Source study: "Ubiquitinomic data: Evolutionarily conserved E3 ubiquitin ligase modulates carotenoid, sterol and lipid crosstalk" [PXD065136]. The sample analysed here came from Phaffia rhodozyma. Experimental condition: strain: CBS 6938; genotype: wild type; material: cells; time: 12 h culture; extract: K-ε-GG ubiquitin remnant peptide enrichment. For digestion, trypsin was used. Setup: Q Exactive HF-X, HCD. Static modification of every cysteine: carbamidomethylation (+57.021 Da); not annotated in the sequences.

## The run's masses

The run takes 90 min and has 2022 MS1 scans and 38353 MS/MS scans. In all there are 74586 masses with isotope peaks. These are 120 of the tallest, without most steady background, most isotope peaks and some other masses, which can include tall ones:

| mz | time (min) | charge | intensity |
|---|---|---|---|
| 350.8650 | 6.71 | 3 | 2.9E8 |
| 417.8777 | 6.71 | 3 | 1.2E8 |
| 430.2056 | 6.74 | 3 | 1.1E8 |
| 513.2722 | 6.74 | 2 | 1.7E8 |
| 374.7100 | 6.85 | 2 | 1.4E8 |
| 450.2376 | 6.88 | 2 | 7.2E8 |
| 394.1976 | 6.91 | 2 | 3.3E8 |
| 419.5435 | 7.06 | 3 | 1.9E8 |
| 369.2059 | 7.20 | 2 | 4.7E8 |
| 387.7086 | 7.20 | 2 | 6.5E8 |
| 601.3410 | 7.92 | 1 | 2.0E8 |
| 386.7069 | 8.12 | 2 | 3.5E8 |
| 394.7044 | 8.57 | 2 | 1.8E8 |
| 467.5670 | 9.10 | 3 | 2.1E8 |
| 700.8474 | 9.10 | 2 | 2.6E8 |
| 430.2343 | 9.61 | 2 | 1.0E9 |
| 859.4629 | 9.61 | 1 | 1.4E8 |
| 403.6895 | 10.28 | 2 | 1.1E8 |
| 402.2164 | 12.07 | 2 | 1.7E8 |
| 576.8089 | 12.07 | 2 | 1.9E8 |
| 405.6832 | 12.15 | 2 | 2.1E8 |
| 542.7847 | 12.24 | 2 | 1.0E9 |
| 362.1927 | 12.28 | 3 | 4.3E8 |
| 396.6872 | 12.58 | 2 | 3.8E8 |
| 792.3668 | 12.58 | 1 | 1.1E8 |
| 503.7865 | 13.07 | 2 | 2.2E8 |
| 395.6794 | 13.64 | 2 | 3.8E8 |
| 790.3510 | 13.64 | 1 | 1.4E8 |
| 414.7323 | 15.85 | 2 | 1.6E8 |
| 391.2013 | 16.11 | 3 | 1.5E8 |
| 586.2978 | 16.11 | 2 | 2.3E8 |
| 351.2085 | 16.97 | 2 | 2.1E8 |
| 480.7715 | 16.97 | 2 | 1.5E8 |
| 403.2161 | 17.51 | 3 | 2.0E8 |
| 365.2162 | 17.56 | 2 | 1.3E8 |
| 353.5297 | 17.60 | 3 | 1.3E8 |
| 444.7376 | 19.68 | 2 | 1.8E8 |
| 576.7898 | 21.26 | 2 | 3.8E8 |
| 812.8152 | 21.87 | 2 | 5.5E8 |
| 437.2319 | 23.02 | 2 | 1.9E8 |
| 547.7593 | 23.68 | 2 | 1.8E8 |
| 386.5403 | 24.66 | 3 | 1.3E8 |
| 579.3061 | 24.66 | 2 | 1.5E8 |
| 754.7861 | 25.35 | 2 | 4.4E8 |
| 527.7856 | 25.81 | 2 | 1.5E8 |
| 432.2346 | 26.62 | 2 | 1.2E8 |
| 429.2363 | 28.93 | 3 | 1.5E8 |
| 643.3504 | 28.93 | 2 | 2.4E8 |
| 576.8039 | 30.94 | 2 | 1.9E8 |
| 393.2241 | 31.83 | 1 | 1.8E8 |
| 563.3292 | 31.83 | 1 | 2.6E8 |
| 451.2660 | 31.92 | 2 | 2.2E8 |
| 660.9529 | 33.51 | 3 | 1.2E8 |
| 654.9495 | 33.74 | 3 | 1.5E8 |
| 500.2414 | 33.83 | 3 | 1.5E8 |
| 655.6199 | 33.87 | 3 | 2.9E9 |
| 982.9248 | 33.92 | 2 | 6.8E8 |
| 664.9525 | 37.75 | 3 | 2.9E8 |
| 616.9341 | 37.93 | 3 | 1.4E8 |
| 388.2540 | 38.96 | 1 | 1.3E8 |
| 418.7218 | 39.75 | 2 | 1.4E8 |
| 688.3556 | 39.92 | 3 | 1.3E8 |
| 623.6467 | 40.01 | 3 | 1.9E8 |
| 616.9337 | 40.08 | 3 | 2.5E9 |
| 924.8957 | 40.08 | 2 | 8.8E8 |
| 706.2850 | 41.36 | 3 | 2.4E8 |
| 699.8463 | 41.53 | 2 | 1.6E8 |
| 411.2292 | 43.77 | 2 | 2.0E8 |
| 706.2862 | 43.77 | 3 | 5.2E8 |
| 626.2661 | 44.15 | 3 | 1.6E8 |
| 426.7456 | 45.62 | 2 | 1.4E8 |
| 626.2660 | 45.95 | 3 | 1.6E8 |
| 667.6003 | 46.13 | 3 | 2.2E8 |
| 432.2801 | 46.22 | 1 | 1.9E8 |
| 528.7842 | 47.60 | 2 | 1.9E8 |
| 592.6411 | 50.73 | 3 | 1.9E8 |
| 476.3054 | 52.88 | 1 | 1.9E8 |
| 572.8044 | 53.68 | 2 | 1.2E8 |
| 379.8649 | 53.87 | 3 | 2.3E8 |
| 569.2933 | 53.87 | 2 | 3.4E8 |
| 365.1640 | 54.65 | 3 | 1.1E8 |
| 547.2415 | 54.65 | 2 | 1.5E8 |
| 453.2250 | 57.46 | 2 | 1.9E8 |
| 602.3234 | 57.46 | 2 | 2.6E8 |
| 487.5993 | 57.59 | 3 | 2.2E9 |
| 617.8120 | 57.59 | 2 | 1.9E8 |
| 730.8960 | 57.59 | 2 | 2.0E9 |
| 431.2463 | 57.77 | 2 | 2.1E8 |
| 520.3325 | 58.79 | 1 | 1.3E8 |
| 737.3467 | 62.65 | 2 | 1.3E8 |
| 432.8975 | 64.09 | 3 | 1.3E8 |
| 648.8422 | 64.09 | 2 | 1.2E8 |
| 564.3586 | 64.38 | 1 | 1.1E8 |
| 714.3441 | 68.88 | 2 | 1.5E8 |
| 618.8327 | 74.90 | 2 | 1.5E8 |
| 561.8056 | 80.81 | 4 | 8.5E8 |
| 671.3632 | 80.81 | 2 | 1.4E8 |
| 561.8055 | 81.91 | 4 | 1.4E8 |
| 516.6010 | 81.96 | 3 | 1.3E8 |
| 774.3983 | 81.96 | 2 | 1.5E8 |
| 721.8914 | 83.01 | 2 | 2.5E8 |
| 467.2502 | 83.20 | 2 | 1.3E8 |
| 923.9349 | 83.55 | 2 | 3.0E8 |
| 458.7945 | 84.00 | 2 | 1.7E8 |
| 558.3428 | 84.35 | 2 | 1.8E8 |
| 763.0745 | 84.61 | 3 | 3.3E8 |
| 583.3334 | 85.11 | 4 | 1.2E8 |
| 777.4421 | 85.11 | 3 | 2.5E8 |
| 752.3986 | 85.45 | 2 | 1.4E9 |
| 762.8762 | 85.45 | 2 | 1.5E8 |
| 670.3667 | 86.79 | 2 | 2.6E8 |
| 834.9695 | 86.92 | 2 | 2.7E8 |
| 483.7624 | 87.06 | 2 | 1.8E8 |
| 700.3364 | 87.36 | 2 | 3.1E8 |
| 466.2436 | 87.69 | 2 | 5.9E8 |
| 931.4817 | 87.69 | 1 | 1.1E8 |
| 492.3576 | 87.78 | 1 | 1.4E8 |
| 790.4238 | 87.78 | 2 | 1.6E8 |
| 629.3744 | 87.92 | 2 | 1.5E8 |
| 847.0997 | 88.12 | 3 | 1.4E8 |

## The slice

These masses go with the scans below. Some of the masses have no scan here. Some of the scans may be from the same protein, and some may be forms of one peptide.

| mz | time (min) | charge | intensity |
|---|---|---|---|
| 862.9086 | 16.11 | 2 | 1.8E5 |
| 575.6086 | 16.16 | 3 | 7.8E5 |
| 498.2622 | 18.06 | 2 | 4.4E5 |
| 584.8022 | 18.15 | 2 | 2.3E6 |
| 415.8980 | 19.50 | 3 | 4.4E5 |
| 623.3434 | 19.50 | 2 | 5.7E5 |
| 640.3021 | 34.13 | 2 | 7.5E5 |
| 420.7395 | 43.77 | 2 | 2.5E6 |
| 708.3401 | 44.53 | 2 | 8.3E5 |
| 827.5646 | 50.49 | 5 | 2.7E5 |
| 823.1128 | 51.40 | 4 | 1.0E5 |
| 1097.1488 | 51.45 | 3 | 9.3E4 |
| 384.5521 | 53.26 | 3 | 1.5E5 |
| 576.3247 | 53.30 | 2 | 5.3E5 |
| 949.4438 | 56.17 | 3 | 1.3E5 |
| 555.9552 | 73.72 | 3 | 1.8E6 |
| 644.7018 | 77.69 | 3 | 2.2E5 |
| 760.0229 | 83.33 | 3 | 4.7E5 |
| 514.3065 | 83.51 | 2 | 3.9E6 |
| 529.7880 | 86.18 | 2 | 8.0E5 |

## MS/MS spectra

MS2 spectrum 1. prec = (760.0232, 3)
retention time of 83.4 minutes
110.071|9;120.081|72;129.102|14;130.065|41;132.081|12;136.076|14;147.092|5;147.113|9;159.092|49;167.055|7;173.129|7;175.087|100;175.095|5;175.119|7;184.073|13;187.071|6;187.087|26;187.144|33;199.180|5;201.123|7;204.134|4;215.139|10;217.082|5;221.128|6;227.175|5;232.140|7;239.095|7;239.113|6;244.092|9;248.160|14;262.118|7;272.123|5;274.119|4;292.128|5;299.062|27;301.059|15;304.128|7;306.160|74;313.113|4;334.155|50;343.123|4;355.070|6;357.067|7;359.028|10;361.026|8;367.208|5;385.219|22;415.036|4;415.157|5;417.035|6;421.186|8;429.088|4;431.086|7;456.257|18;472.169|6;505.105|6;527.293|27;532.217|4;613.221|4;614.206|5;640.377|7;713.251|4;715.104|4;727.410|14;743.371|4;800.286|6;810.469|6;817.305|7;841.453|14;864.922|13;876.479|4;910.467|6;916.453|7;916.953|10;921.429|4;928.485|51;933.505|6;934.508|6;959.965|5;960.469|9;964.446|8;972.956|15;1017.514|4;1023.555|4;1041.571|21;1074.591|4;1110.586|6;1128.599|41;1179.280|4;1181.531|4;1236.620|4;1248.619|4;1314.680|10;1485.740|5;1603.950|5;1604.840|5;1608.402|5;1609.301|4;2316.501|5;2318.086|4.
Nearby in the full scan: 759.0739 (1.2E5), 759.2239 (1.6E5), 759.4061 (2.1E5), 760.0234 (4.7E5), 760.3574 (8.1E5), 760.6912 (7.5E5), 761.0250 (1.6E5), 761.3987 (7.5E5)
Marked peaks: 110.071 imm H, 120.081 imm F, 129.102 y1-H2O, 147.113 y1, 159.092 imm W, 173.129 int(SL-CO), 187.071 int(EG), 201.123 int(SL), 217.082 int(SE), 239.113 int(HT), 244.092 int(EGG), 248.160 y2, 274.119 int(WS), 306.160 a2, 334.155 b2, 367.208 y3-H2O, 385.219 y3, 421.186 b3, 456.257 y4, 527.293 y5, 532.217 b4-H2O, 640.377 y6, 727.410 y7, 743.371 y14²⁺, 841.453 y8, 864.922 y17²⁺, 910.467 y9-H2O, 928.485 y9, 964.446 y19-NH3²⁺, 972.956 y19²⁺, 1023.555 y10-H2O, 1041.571 y10, 1110.586 y11-H2O, 1128.599 y11, 1314.680 y12, 1485.740 y14
Peptide: FWSEGGEGNWSLSNSLAAHTK
Match probability: 0.99
Competing matches: none
Protein: Pre-mRNA-processing factor 19 (A0A0F7SNN8, Phaffia rhodozyma)

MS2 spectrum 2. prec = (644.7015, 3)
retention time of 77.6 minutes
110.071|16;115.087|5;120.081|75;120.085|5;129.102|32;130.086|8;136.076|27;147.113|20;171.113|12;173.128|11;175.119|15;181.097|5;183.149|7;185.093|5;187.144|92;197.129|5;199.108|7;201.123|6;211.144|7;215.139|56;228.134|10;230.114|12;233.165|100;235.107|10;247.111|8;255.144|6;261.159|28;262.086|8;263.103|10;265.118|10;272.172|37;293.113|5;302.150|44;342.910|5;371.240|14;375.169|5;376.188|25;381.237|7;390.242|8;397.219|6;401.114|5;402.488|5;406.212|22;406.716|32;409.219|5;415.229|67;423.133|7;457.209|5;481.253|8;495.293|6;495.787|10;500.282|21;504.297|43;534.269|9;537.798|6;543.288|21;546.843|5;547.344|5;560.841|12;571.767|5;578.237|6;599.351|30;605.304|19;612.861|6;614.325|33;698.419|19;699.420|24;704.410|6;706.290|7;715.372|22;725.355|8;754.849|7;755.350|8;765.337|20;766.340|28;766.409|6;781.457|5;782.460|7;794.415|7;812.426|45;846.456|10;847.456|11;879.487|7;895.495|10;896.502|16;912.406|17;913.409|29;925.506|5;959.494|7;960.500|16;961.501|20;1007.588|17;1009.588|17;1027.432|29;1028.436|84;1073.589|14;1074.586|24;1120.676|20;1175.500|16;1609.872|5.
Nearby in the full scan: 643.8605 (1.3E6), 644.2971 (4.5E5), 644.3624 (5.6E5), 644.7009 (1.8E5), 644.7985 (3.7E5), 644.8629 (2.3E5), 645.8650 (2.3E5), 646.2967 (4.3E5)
Marked peaks: 110.071 imm H, 129.102 y1-H2O, 130.086 y1-NH3, 147.113 y1, 230.114 int(TAG), 381.237 b7-H2O²⁺, 390.242 b7²⁺, 406.716 y10²⁺, 415.229 y5, 495.293 b9-H2O²⁺, 495.787 b9-NH3²⁺, 504.297 b9²⁺, 543.288 y7, 560.841 b10²⁺, 614.325 y8, 715.372 y9, 794.415 y10-H2O, 812.426 y10, 925.506 y11, 1007.588 b9, 1120.676 b10
Peptide: KLSLLHSIDLPTAGAPGGGK
Match probability: 0.90
Competing matches: none
Protein: Pre-mRNA-processing factor 19 (A0A0F7SNN8, Phaffia rhodozyma)
Probably mixed in: TILNM(+15.99)VVEVPR (2+, m/z 643.86): 175.119 y1, 215.139 b2, 272.172 y2, 371.240 y3, 500.282 y4, 599.351 y5, 698.419 y6, 959.494 y8

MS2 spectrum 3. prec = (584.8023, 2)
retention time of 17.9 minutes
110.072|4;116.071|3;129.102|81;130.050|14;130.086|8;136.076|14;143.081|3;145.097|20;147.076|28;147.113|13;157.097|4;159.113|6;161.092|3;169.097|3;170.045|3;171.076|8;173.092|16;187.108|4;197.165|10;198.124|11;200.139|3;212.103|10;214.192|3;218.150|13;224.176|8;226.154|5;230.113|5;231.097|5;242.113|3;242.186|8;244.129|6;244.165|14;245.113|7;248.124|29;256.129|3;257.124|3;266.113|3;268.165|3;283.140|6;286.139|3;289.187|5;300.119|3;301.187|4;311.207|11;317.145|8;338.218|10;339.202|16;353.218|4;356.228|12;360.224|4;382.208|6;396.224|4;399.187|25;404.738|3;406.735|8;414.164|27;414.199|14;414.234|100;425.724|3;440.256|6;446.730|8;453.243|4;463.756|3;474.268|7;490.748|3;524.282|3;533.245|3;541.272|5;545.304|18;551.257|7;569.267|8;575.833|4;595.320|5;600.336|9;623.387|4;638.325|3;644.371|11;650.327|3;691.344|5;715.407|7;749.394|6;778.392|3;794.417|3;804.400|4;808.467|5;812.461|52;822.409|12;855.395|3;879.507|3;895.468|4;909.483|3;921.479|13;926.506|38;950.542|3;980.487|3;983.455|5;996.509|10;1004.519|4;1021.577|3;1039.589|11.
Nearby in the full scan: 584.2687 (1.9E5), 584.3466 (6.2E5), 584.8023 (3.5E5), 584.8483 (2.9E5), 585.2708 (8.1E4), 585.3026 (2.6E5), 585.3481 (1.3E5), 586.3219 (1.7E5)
Marked peaks: no ion series assigned
Peptide: no reliable match
Part of the spectrum fits: KINPAVANAAAK (2+, m/z 584.35): 147.113 y1, 218.150 y2, 242.186 b2, 289.187 y3, 356.228 b3, 360.224 y4, 474.268 y5, 545.304 y6, 623.387 b6, 644.371 y7, 715.407 y8, 808.467 b8, 812.461 y9, 879.507 b9, 926.506 y10, 950.542 b10, 1021.577 b11, 1039.589 y11

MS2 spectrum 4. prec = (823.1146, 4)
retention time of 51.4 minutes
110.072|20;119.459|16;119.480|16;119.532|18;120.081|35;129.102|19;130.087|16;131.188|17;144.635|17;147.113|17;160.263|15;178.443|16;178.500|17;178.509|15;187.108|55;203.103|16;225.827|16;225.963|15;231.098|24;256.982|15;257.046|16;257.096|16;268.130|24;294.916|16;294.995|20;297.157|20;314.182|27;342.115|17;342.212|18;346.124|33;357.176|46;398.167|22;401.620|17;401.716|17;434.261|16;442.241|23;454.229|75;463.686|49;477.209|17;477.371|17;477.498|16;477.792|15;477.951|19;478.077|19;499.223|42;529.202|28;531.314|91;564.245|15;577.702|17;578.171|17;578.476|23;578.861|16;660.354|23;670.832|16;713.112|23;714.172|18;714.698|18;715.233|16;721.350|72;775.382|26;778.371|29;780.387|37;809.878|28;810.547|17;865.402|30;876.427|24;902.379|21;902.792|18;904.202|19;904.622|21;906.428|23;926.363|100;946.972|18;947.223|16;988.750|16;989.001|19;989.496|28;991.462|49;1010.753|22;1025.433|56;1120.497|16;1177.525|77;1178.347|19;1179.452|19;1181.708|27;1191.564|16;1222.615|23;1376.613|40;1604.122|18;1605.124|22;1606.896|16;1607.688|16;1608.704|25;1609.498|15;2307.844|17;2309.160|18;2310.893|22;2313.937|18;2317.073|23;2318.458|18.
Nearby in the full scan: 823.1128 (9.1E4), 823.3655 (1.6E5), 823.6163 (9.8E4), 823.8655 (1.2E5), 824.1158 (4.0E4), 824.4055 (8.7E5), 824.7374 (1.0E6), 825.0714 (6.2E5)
Marked peaks: 110.072 imm H, 120.081 imm F, 129.102 y1-H2O, 130.087 y1-NH3, 147.113 y1, 346.124 int(TED), 398.167 int(PAND), 434.261 y4, 442.241 int(K(+114.04)AQ), 463.686 b8²⁺, 529.202 b4, 531.314 y5, 660.354 y6, 775.382 y7, 809.878 y14²⁺, 876.427 y8, 926.363 b8, 991.462 y9, 1010.753 b27³⁺, 1025.433 b9, 1120.497 y10, 1177.525 y11, 1376.613 y13
Peptide: FDEHPANDVTEDSDVK(+114.04)AQGEDTDEPSSIK
Match probability: 0.99
Competing matches: none
Protein: Uncharacterized protein (A0A0F7SNX6, Phaffia rhodozyma)

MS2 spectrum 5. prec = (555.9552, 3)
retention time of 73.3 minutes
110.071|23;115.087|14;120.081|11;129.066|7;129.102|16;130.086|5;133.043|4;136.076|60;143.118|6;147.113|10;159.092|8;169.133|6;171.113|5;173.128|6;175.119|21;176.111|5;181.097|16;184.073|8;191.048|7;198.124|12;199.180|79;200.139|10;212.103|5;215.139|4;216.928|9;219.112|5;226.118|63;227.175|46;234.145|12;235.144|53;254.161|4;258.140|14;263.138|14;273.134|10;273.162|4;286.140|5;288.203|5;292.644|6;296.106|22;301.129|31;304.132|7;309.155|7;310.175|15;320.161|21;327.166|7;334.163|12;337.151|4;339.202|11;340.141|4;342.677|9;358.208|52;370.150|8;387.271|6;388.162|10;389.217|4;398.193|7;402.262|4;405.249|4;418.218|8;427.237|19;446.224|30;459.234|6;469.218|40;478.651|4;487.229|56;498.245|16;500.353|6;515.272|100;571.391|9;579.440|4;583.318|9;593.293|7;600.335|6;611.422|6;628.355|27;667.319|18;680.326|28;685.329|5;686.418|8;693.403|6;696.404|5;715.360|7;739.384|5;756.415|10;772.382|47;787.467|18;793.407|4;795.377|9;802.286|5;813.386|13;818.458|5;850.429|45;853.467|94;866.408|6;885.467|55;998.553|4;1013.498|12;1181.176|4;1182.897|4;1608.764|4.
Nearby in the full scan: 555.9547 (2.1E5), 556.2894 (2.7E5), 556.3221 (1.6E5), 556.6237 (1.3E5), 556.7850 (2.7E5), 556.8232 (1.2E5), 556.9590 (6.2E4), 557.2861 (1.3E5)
Marked peaks: 110.071 imm H, 136.076 imm Y, 159.092 imm W, 175.119 y1, 258.140 y4²⁺, 273.134 a2, 292.644 b5²⁺, 301.129 b2, 309.155 int(PTQ-H2O), 327.166 int(PTQ), 334.163 b6-H2O²⁺, 339.202 int(PQI), 370.150 b3-H2O, 388.162 b3, 398.193 b7-H2O²⁺, 418.218 y3, 427.237 y7²⁺, 459.234 a4, 469.218 b4-H2O, 487.229 b4, 498.245 y4-NH3, 515.272 y4, 628.355 y5, 667.319 b6-H2O, 685.329 b6, 739.384 y6-NH3, 756.415 y6, 795.377 b7-H2O, 813.386 b7, 853.467 y7
Peptide: HYSVPTQPQIPGWR
Match probability: 0.99
Competing matches: none
Protein: Glycylpeptide N-tetradecanoyltransferase (A0A0F7SRB5, Phaffia rhodozyma)
Probably mixed in: LLIGDLEPNK (2+, m/z 556.32): 147.113 y1, 227.175 b2, 358.208 y3, 600.335 y5, 715.360 y6, 772.382 y7, 885.467 y8, 998.553 y9

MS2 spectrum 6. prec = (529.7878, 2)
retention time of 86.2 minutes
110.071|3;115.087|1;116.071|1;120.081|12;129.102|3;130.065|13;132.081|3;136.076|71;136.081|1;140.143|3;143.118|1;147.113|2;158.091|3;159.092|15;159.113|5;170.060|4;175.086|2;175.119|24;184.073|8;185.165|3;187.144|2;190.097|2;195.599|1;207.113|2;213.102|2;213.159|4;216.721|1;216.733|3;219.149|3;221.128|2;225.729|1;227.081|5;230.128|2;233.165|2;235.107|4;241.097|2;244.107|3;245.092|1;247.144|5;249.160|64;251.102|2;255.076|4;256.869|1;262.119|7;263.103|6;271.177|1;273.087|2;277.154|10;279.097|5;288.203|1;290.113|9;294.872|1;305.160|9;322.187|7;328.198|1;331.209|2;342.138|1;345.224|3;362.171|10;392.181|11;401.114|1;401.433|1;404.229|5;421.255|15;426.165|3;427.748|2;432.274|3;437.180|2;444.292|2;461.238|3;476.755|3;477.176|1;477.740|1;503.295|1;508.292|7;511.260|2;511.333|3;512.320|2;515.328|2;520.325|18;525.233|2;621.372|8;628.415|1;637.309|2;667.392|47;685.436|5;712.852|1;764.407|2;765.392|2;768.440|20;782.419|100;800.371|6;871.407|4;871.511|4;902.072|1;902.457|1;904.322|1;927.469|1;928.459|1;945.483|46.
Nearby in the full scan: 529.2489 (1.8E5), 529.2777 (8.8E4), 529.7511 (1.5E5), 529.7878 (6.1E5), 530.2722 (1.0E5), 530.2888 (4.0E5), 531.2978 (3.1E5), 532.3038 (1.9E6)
Marked peaks: 120.081 imm F, 136.076 imm Y, 158.091 y1-NH3, 175.119 y1, 219.149 int(FV-CO), 235.107 int(DF-CO), 247.144 int(FV), 249.160 a2, 251.102 int(YD-CO), 263.103 int(DF), 277.154 b2, 279.097 int(YD), 305.160 y2-NH3, 322.187 y2, 362.171 int(DFV), 392.181 b3, 404.229 y3-NH3, 421.255 y3, 426.165 int(YDF), 461.238 int(DFVV), 503.295 y4-NH3, 520.325 y4, 525.233 int(YDFV), 667.392 y5, 764.407 y6-H2O, 765.392 y6-NH3, 782.419 y6, 927.469 y7-H2O, 928.459 y7-NH3, 945.483 y7
Peptide: IYDFVVFR
Match probability: 0.99
Competing matches: none
Protein: Uncharacterized mRNA-associated protein RAP55 (A0A0F7SN46, Phaffia rhodozyma)

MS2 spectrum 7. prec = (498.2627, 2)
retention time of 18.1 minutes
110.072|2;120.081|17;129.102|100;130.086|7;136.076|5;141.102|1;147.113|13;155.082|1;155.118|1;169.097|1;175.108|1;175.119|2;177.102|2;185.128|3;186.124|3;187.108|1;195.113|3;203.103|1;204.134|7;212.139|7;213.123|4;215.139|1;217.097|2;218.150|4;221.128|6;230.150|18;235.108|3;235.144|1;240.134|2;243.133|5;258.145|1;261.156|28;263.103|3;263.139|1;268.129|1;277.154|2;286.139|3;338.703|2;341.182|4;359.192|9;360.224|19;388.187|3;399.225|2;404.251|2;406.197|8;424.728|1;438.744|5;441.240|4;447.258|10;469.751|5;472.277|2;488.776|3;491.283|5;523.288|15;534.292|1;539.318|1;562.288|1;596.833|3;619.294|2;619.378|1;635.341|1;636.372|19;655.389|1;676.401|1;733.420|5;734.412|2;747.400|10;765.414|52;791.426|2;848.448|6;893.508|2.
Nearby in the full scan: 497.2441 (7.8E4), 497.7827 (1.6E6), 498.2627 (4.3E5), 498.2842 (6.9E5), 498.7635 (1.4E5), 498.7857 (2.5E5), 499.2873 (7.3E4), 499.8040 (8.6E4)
Marked peaks: 120.081 imm F, 129.102 y1-H2O, 130.086 y1-NH3, 147.113 y1, 218.150 y2, 235.108 a2, 263.103 b2, 404.251 y4, 424.728 y7²⁺, 491.283 y5, 733.420 y6, 848.448 y7
Peptide: FDK(+114.04)SSVAK
Match probability: 0.90
Competing matches: none
Protein: Uncharacterized mRNA-associated protein RAP55 (A0A0F7SN46, Phaffia rhodozyma)
Probably mixed in: TKELYVGGK (2+, m/z 497.78): 204.134 y2, 230.150 b2, 261.156 y3, 359.192 b3, 360.224 y4, 472.277 b4, 523.288 y5, 635.341 b5, 636.372 y6, 734.412 b6, 765.414 y7, 791.426 b7, 893.508 y8

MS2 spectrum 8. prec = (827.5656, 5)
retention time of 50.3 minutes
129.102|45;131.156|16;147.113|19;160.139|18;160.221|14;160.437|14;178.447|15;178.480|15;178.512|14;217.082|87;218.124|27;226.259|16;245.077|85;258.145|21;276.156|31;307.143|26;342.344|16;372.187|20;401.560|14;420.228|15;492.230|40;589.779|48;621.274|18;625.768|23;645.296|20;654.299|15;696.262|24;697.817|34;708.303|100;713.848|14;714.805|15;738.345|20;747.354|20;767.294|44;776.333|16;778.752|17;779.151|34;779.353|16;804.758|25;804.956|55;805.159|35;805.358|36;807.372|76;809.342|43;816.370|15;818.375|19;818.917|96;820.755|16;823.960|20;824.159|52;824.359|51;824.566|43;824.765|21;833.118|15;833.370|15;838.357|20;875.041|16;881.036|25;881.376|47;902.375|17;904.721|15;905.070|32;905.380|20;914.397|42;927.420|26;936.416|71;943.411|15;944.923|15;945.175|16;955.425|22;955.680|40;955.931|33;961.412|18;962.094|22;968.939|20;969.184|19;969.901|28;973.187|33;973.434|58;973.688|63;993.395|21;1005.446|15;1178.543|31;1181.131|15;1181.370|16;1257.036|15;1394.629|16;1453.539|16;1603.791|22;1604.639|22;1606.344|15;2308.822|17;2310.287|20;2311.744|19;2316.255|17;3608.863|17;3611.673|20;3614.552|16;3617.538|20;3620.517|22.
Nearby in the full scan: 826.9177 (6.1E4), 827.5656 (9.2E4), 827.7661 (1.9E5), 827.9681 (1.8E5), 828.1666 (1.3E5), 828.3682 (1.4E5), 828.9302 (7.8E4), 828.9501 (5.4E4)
Marked peaks: 129.102 y1-H2O, 147.113 y1, 217.082 a2, 245.077 b2, 258.145 y2-H2O, 276.156 y2, 492.230 y4, 589.779 y9²⁺, 621.274 y5, 625.768 b12²⁺, 645.296 y10-H2O²⁺, 654.299 y10²⁺, 696.262 b7, 697.817 y11²⁺, 708.303 y6, 738.345 y12-H2O²⁺, 747.354 y12²⁺, 767.294 b8, 776.333 b15²⁺, 778.752 y34⁵⁺, 807.372 y7, 823.960 precursor-H2O⁵⁺, 824.159 precursor-NH3⁵⁺, 824.359 precursor-NH3⁵⁺ M+1, 824.566 precursor-NH3⁵⁺ M+2, 824.765 precursor-NH3⁵⁺ M+3, 881.036 b24³⁺, 881.376 b24³⁺ M+1, 905.380 b17²⁺, 936.416 y8, 962.094 y24³⁺, 969.901 b18²⁺, 993.395 b10, 1178.543 y9, 1394.629 y11
Peptide: DEAGGHEAPEKETAEEEEKQSTEEVSEK(+114.04)EVSESEEK
Match probability: 0.99
Competing matches: none
Protein: Uncharacterized protein (A0A0F7SNX6, Phaffia rhodozyma)

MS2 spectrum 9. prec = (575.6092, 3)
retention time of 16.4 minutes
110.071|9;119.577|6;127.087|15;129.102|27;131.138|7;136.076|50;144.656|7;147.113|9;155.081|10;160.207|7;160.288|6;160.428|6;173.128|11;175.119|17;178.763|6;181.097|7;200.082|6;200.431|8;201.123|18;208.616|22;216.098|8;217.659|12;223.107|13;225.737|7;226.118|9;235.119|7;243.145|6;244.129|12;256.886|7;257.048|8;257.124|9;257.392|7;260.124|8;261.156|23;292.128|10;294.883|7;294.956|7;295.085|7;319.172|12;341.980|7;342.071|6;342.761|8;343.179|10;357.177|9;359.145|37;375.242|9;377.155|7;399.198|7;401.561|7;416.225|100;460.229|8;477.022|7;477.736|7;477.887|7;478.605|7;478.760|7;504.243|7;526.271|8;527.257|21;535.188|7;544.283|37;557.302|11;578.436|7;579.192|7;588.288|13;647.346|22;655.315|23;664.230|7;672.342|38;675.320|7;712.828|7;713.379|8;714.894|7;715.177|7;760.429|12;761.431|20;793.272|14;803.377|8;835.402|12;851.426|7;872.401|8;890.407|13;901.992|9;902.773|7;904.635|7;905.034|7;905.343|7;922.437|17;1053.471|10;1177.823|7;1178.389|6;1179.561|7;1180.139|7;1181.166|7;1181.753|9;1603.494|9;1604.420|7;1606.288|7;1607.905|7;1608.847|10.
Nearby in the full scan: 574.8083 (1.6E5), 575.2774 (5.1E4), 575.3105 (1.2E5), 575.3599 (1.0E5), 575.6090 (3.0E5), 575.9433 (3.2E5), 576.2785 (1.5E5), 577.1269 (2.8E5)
Marked peaks: 110.071 imm H, 127.087 a2, 136.076 imm Y, 155.081 b2, 175.119 y1, 208.616 y4²⁺, 319.172 y3, 399.198 y4-NH3, 416.225 y4, 460.229 b5, 526.271 y5-H2O, 527.257 y5-NH3, 544.283 y5, 588.288 b6, 655.315 y6-NH3, 672.342 y6, 675.320 b7, 803.377 b8, 835.402 y7, 872.401 b9-H2O, 890.407 b9, 922.437 y8, 1053.471 b10
Peptide: GPPHAQSQSYQQPSGR
Match probability: 0.99
Competing matches: none
Protein: Uncharacterized mRNA-associated protein RAP55 (A0A0F7SN46, Phaffia rhodozyma)

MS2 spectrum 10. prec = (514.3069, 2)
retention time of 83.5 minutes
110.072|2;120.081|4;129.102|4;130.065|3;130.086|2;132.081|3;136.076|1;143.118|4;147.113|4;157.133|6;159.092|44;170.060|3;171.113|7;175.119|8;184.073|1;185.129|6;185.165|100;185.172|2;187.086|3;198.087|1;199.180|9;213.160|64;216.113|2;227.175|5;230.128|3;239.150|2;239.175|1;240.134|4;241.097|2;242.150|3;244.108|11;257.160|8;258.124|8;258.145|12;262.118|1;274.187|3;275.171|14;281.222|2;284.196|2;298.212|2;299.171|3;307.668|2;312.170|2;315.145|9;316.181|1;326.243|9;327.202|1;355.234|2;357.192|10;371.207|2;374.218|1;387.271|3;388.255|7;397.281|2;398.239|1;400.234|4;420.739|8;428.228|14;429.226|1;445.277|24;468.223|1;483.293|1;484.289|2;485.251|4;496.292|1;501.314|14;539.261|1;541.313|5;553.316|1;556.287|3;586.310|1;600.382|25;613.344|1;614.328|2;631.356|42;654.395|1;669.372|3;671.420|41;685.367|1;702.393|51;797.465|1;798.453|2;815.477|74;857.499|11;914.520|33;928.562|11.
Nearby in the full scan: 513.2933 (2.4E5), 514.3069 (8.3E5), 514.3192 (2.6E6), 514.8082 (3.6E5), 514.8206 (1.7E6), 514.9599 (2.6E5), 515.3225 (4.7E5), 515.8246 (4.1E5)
Marked peaks: 143.118 a2, 159.092 imm W, 171.113 b2, 175.119 y1, 257.160 y2-NH3, 274.187 y2, 315.145 int(GWA), 327.202 int(VNL), 357.192 b3, 387.271 y3, 398.239 int(AVNL), 400.234 a4, 420.739 y7-NH3²⁺, 428.228 b4, 484.289 y4-NH3, 501.314 y4, 600.382 y5, 654.395 y6-NH3, 671.420 y6, 857.499 y7, 914.520 y8
Peptide: IGWAVNLVR
Match probability: 0.99
Competing matches: none
Protein: Uncharacterized protein (A0A0F7SNX6, Phaffia rhodozyma)

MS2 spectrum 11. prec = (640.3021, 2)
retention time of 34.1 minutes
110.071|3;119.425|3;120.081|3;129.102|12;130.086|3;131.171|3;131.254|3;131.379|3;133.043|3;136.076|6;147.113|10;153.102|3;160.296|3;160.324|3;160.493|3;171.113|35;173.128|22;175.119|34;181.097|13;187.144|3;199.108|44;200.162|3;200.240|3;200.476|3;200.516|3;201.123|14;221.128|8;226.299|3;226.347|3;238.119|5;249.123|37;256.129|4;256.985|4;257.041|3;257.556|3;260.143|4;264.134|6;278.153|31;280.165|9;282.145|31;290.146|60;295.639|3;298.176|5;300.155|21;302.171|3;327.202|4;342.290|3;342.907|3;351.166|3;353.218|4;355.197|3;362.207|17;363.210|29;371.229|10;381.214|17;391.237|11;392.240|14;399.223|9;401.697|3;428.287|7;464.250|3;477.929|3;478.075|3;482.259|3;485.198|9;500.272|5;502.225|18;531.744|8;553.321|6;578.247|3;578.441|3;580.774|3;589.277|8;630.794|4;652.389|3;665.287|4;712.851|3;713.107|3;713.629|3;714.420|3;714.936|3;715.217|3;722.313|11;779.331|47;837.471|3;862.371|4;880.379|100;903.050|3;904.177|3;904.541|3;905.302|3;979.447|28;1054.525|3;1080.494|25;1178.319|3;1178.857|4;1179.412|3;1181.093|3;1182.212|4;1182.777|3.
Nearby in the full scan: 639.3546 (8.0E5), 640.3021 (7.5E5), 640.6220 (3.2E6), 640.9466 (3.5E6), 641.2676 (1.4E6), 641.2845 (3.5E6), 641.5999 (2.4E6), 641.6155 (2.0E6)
Marked peaks: 136.076 imm Y, 171.113 a2, 173.128 int(TV-CO), 175.119 y1, 181.097 b2-H2O, 199.108 b2, 201.123 int(TV), 280.165 int(PTV-H2O), 282.145 b3-H2O, 290.146 y2, 298.176 int(PTV), 300.155 b3, 302.171 int(TVT), 371.229 a4, 381.214 b4-H2O, 399.223 b4, 482.259 b5-H2O, 485.198 y4-NH3, 500.272 b5, 502.225 y4, 531.744 y10-H2O²⁺, 589.277 y11²⁺, 630.794 precursor-H2O²⁺, 665.287 y5, 722.313 y6, 779.331 y7, 862.371 y8-H2O, 880.379 y8, 979.447 y9, 1080.494 y10
Peptide: TPTVTGGYPDDR via the M+1 peak
Match probability: 0.99
Competing matches: none
Protein: Glycylpeptide N-tetradecanoyltransferase (A0A0F7SRB5, Phaffia rhodozyma)

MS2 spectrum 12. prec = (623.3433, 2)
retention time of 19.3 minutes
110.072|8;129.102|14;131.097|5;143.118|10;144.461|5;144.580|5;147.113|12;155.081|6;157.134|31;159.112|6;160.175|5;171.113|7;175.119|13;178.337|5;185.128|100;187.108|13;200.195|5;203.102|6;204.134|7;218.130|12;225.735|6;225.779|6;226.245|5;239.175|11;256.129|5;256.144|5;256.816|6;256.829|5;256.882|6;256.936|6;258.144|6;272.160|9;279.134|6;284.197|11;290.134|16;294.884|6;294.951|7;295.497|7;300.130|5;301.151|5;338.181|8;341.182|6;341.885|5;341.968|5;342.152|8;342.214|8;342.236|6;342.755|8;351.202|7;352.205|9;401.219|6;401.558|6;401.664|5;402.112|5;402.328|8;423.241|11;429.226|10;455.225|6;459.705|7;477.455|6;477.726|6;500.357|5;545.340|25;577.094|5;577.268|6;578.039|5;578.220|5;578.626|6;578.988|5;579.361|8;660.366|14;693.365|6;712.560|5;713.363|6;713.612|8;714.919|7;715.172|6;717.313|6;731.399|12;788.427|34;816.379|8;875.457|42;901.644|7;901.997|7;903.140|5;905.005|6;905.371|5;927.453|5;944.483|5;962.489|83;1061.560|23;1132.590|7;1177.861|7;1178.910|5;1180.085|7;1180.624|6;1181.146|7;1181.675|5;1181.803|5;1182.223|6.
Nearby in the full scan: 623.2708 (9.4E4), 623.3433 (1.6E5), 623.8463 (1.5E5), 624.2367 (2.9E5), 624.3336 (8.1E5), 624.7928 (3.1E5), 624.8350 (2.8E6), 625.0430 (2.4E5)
Marked peaks: 129.102 y1-H2O, 143.118 int(AV-CO), 147.113 y1, 157.134 a2, 159.112 int(VS-CO), 171.113 int(AV), 185.128 b2, 187.108 int(VS), 258.144 int(AVS), 284.197 b3, 342.214 int(K(+114.04)V), 429.226 y8-H2O²⁺, 545.340 y4, 660.366 y5, 731.399 y6, 788.427 y7, 875.457 y8, 944.483 y9-H2O, 962.489 y9, 1061.560 y10, 1132.590 y11
Peptide: IAVSSGADGK(+114.04)VK
Match probability: 0.99
Competing matches: none
Protein: Pre-mRNA-processing factor 19 (A0A0F7SNN8, Phaffia rhodozyma)

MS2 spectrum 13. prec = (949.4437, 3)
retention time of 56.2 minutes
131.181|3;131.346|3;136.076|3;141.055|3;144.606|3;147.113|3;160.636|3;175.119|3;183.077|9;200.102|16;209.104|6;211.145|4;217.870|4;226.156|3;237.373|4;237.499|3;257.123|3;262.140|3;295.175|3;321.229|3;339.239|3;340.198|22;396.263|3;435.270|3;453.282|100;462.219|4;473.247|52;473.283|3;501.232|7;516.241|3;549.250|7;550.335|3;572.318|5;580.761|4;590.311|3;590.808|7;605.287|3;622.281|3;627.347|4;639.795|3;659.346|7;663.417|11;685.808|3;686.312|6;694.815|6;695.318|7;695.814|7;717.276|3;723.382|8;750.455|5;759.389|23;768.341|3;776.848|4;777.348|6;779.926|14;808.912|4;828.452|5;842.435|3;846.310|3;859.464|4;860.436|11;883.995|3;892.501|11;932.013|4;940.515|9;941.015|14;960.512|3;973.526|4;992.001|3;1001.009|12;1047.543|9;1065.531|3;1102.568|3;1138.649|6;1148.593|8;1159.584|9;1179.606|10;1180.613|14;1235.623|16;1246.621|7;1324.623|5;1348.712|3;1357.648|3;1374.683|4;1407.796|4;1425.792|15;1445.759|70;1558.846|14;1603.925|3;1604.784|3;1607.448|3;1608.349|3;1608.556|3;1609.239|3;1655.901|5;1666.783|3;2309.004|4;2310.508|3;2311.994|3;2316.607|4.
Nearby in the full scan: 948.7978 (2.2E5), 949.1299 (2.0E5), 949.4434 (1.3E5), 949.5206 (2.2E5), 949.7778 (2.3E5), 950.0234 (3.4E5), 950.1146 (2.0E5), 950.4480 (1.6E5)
Marked peaks: 147.113 y1, 183.077 b2-NH3, 200.102 b2, 257.123 b3, 262.140 y2, 462.219 y4, 549.250 y5, 717.276 b7, 759.389 y7, 808.912 y14²⁺, 842.435 y8-H2O, 846.310 b8, 860.436 y8, 973.526 y9, 992.001 y18-H2O²⁺, 1001.009 y18²⁺, 1065.531 y19²⁺, 1102.568 y10, 1159.584 y11, 1246.621 y12, 1357.648 y13-NH3, 1374.683 y13
Peptide: AQGEDTDEPSSIK(+114.04)QSGEITPISAEDK
Match probability: 0.99
Competing matches: none
Protein: Uncharacterized protein (A0A0F7SNX6, Phaffia rhodozyma)

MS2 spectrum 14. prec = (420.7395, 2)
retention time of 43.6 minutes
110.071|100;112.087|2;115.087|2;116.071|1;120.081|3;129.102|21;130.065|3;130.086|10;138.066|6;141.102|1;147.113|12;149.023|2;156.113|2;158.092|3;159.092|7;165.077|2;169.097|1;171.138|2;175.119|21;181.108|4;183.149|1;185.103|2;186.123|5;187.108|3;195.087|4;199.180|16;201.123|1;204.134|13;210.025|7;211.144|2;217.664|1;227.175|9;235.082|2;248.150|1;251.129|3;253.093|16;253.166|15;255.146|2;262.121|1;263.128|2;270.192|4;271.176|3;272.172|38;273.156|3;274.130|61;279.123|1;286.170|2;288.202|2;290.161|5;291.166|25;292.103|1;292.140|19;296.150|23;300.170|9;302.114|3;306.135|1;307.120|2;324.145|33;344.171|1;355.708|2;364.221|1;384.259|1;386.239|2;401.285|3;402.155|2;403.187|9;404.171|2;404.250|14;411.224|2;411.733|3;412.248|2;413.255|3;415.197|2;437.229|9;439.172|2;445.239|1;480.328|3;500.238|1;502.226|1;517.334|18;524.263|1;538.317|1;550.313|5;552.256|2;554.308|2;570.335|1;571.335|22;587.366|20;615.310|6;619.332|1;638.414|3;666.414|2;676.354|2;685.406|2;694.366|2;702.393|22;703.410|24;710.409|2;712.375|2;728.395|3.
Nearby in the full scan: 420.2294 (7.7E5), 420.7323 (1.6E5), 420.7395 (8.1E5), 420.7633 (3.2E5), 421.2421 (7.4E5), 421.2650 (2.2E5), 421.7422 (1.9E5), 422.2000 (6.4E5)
Marked peaks: 110.071 imm H, 129.102 y1-H2O, 130.086 y1-NH3, 147.113 y1, 159.092 imm W, 186.123 y2-H2O, 187.108 y2-NH3, 199.180 int(LL-CO), 201.123 int(LS), 204.134 y2, 227.175 int(LL), 273.156 y3-H2O, 291.166 y3, 296.150 a2, 300.170 int(WL), 306.135 b2-H2O, 324.145 b2, 386.239 y4-H2O, 404.250 y4, 411.733 precursor-H2O²⁺, 413.255 int(WLL), 437.229 b3, 517.334 y5, 550.313 b4, 619.332 b5-H2O, 676.354 b6-H2O, 685.406 y6-H2O, 694.366 b6, 703.410 y6
Peptide: HWLLSGK
Match probability: 0.99
Competing matches: none
Protein: Glycylpeptide N-tetradecanoyltransferase (A0A0F7SRB5, Phaffia rhodozyma)

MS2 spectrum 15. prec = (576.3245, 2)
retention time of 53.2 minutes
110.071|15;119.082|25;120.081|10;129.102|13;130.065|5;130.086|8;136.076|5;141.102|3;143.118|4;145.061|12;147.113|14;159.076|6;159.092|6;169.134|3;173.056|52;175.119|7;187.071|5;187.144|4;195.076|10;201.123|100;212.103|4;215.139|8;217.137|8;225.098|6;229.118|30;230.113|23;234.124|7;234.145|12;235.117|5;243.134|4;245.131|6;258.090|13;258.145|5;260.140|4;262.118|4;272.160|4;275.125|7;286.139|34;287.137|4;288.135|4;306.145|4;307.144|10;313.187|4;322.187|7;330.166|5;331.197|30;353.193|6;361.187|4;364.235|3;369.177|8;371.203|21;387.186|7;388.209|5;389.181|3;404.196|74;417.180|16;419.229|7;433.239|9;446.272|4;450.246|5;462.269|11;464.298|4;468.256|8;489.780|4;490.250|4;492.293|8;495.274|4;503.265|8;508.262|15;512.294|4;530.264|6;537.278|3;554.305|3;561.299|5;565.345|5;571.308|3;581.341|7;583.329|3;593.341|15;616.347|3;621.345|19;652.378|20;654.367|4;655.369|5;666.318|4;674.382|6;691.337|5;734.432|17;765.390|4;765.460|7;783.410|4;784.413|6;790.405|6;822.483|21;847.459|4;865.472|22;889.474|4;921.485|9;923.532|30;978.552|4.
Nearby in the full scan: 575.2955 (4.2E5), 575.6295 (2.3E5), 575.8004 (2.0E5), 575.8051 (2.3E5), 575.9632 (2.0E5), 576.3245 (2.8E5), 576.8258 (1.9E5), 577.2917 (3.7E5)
Marked peaks: 110.071 imm H, 129.102 y1-H2O, 130.086 y1-NH3, 147.113 y1, 201.123 a2, 229.118 b2, 234.145 y2, 272.160 int(ITG), 313.187 y3-H2O, 322.187 int(ALH), 330.166 b3, 331.197 y3, 369.177 b4-H2O, 387.186 b4, 450.246 y4-H2O, 462.269 y9²⁺, 468.256 y4, 571.308 b6, 581.341 y5, 652.378 y6, 765.460 y7, 822.483 y8, 923.532 y9
Peptide: DITGLALHPSK
Match probability: 0.99
Competing matches: none
Protein: Pre-mRNA-processing factor 19 (A0A0F7SNN8, Phaffia rhodozyma)

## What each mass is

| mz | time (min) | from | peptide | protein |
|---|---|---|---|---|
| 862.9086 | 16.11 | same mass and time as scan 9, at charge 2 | GPPHAQSQSYQQPSGR | Uncharacterized mRNA-associated protein RAP55 (A0A0F7SN46) |
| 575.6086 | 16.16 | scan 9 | GPPHAQSQSYQQPSGR | Uncharacterized mRNA-associated protein RAP55 (A0A0F7SN46) |
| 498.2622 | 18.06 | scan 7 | FDK(+114.04)SSVAK | Uncharacterized mRNA-associated protein RAP55 (A0A0F7SN46) |
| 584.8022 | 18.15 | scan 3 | unassigned | - |
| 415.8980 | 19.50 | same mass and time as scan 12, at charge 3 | IAVSSGADGK(+114.04)VK | Pre-mRNA-processing factor 19 (A0A0F7SNN8) |
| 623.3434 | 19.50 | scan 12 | IAVSSGADGK(+114.04)VK | Pre-mRNA-processing factor 19 (A0A0F7SNN8) |
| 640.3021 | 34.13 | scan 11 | TPTVTGGYPDDR via the M+1 peak | Glycylpeptide N-tetradecanoyltransferase (A0A0F7SRB5) |
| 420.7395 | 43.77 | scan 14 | HWLLSGK | Glycylpeptide N-tetradecanoyltransferase (A0A0F7SRB5) |
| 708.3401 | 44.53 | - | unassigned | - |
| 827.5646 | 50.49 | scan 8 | DEAGGHEAPEKETAEEEEKQSTEEVSEK(+114.04)EVSESEEK | Uncharacterized protein (A0A0F7SNX6) |
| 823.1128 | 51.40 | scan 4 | FDEHPANDVTEDSDVK(+114.04)AQGEDTDEPSSIK | Uncharacterized protein (A0A0F7SNX6) |
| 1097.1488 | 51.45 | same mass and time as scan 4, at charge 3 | FDEHPANDVTEDSDVK(+114.04)AQGEDTDEPSSIK | Uncharacterized protein (A0A0F7SNX6) |
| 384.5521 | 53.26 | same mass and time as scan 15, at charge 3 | DITGLALHPSK | Pre-mRNA-processing factor 19 (A0A0F7SNN8) |
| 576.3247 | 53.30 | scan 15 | DITGLALHPSK | Pre-mRNA-processing factor 19 (A0A0F7SNN8) |
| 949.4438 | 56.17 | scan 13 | AQGEDTDEPSSIK(+114.04)QSGEITPISAEDK | Uncharacterized protein (A0A0F7SNX6) |
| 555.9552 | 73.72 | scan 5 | HYSVPTQPQIPGWR | Glycylpeptide N-tetradecanoyltransferase (A0A0F7SRB5) |
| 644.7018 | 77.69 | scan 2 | KLSLLHSIDLPTAGAPGGGK | Pre-mRNA-processing factor 19 (A0A0F7SNN8) |
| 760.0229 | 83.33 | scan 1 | FWSEGGEGNWSLSNSLAAHTK | Pre-mRNA-processing factor 19 (A0A0F7SNN8) |
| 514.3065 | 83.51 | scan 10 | IGWAVNLVR | Uncharacterized protein (A0A0F7SNX6) |
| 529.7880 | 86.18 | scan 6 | IYDFVVFR | Uncharacterized mRNA-associated protein RAP55 (A0A0F7SN46) |

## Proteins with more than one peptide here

- Scans 1, 2, 12 and 15: 4 peptides of Pre-mRNA-processing factor 19 (A0A0F7SNN8, Phaffia rhodozyma). These scans cover residues 271-314 and 425-444 of its 515 residues.
- Scans 4, 8, 10 and 13: 4 peptides of Uncharacterized protein (A0A0F7SNX6, Phaffia rhodozyma). These scans cover residues 65-73, 100-141 and 152-187 of its 208 residues.
- Scans 5, 11 and 14: 3 peptides of Glycylpeptide N-tetradecanoyltransferase (A0A0F7SRB5, Phaffia rhodozyma). These scans cover residues 339-352, 386-392 and 537-548 of its 568 residues.
- Scans 6, 7 and 9: 3 peptides of Uncharacterized mRNA-associated protein RAP55 (A0A0F7SN46, Phaffia rhodozyma). These scans cover residues 60-67, 394-409 and 426-433 of its 602 residues.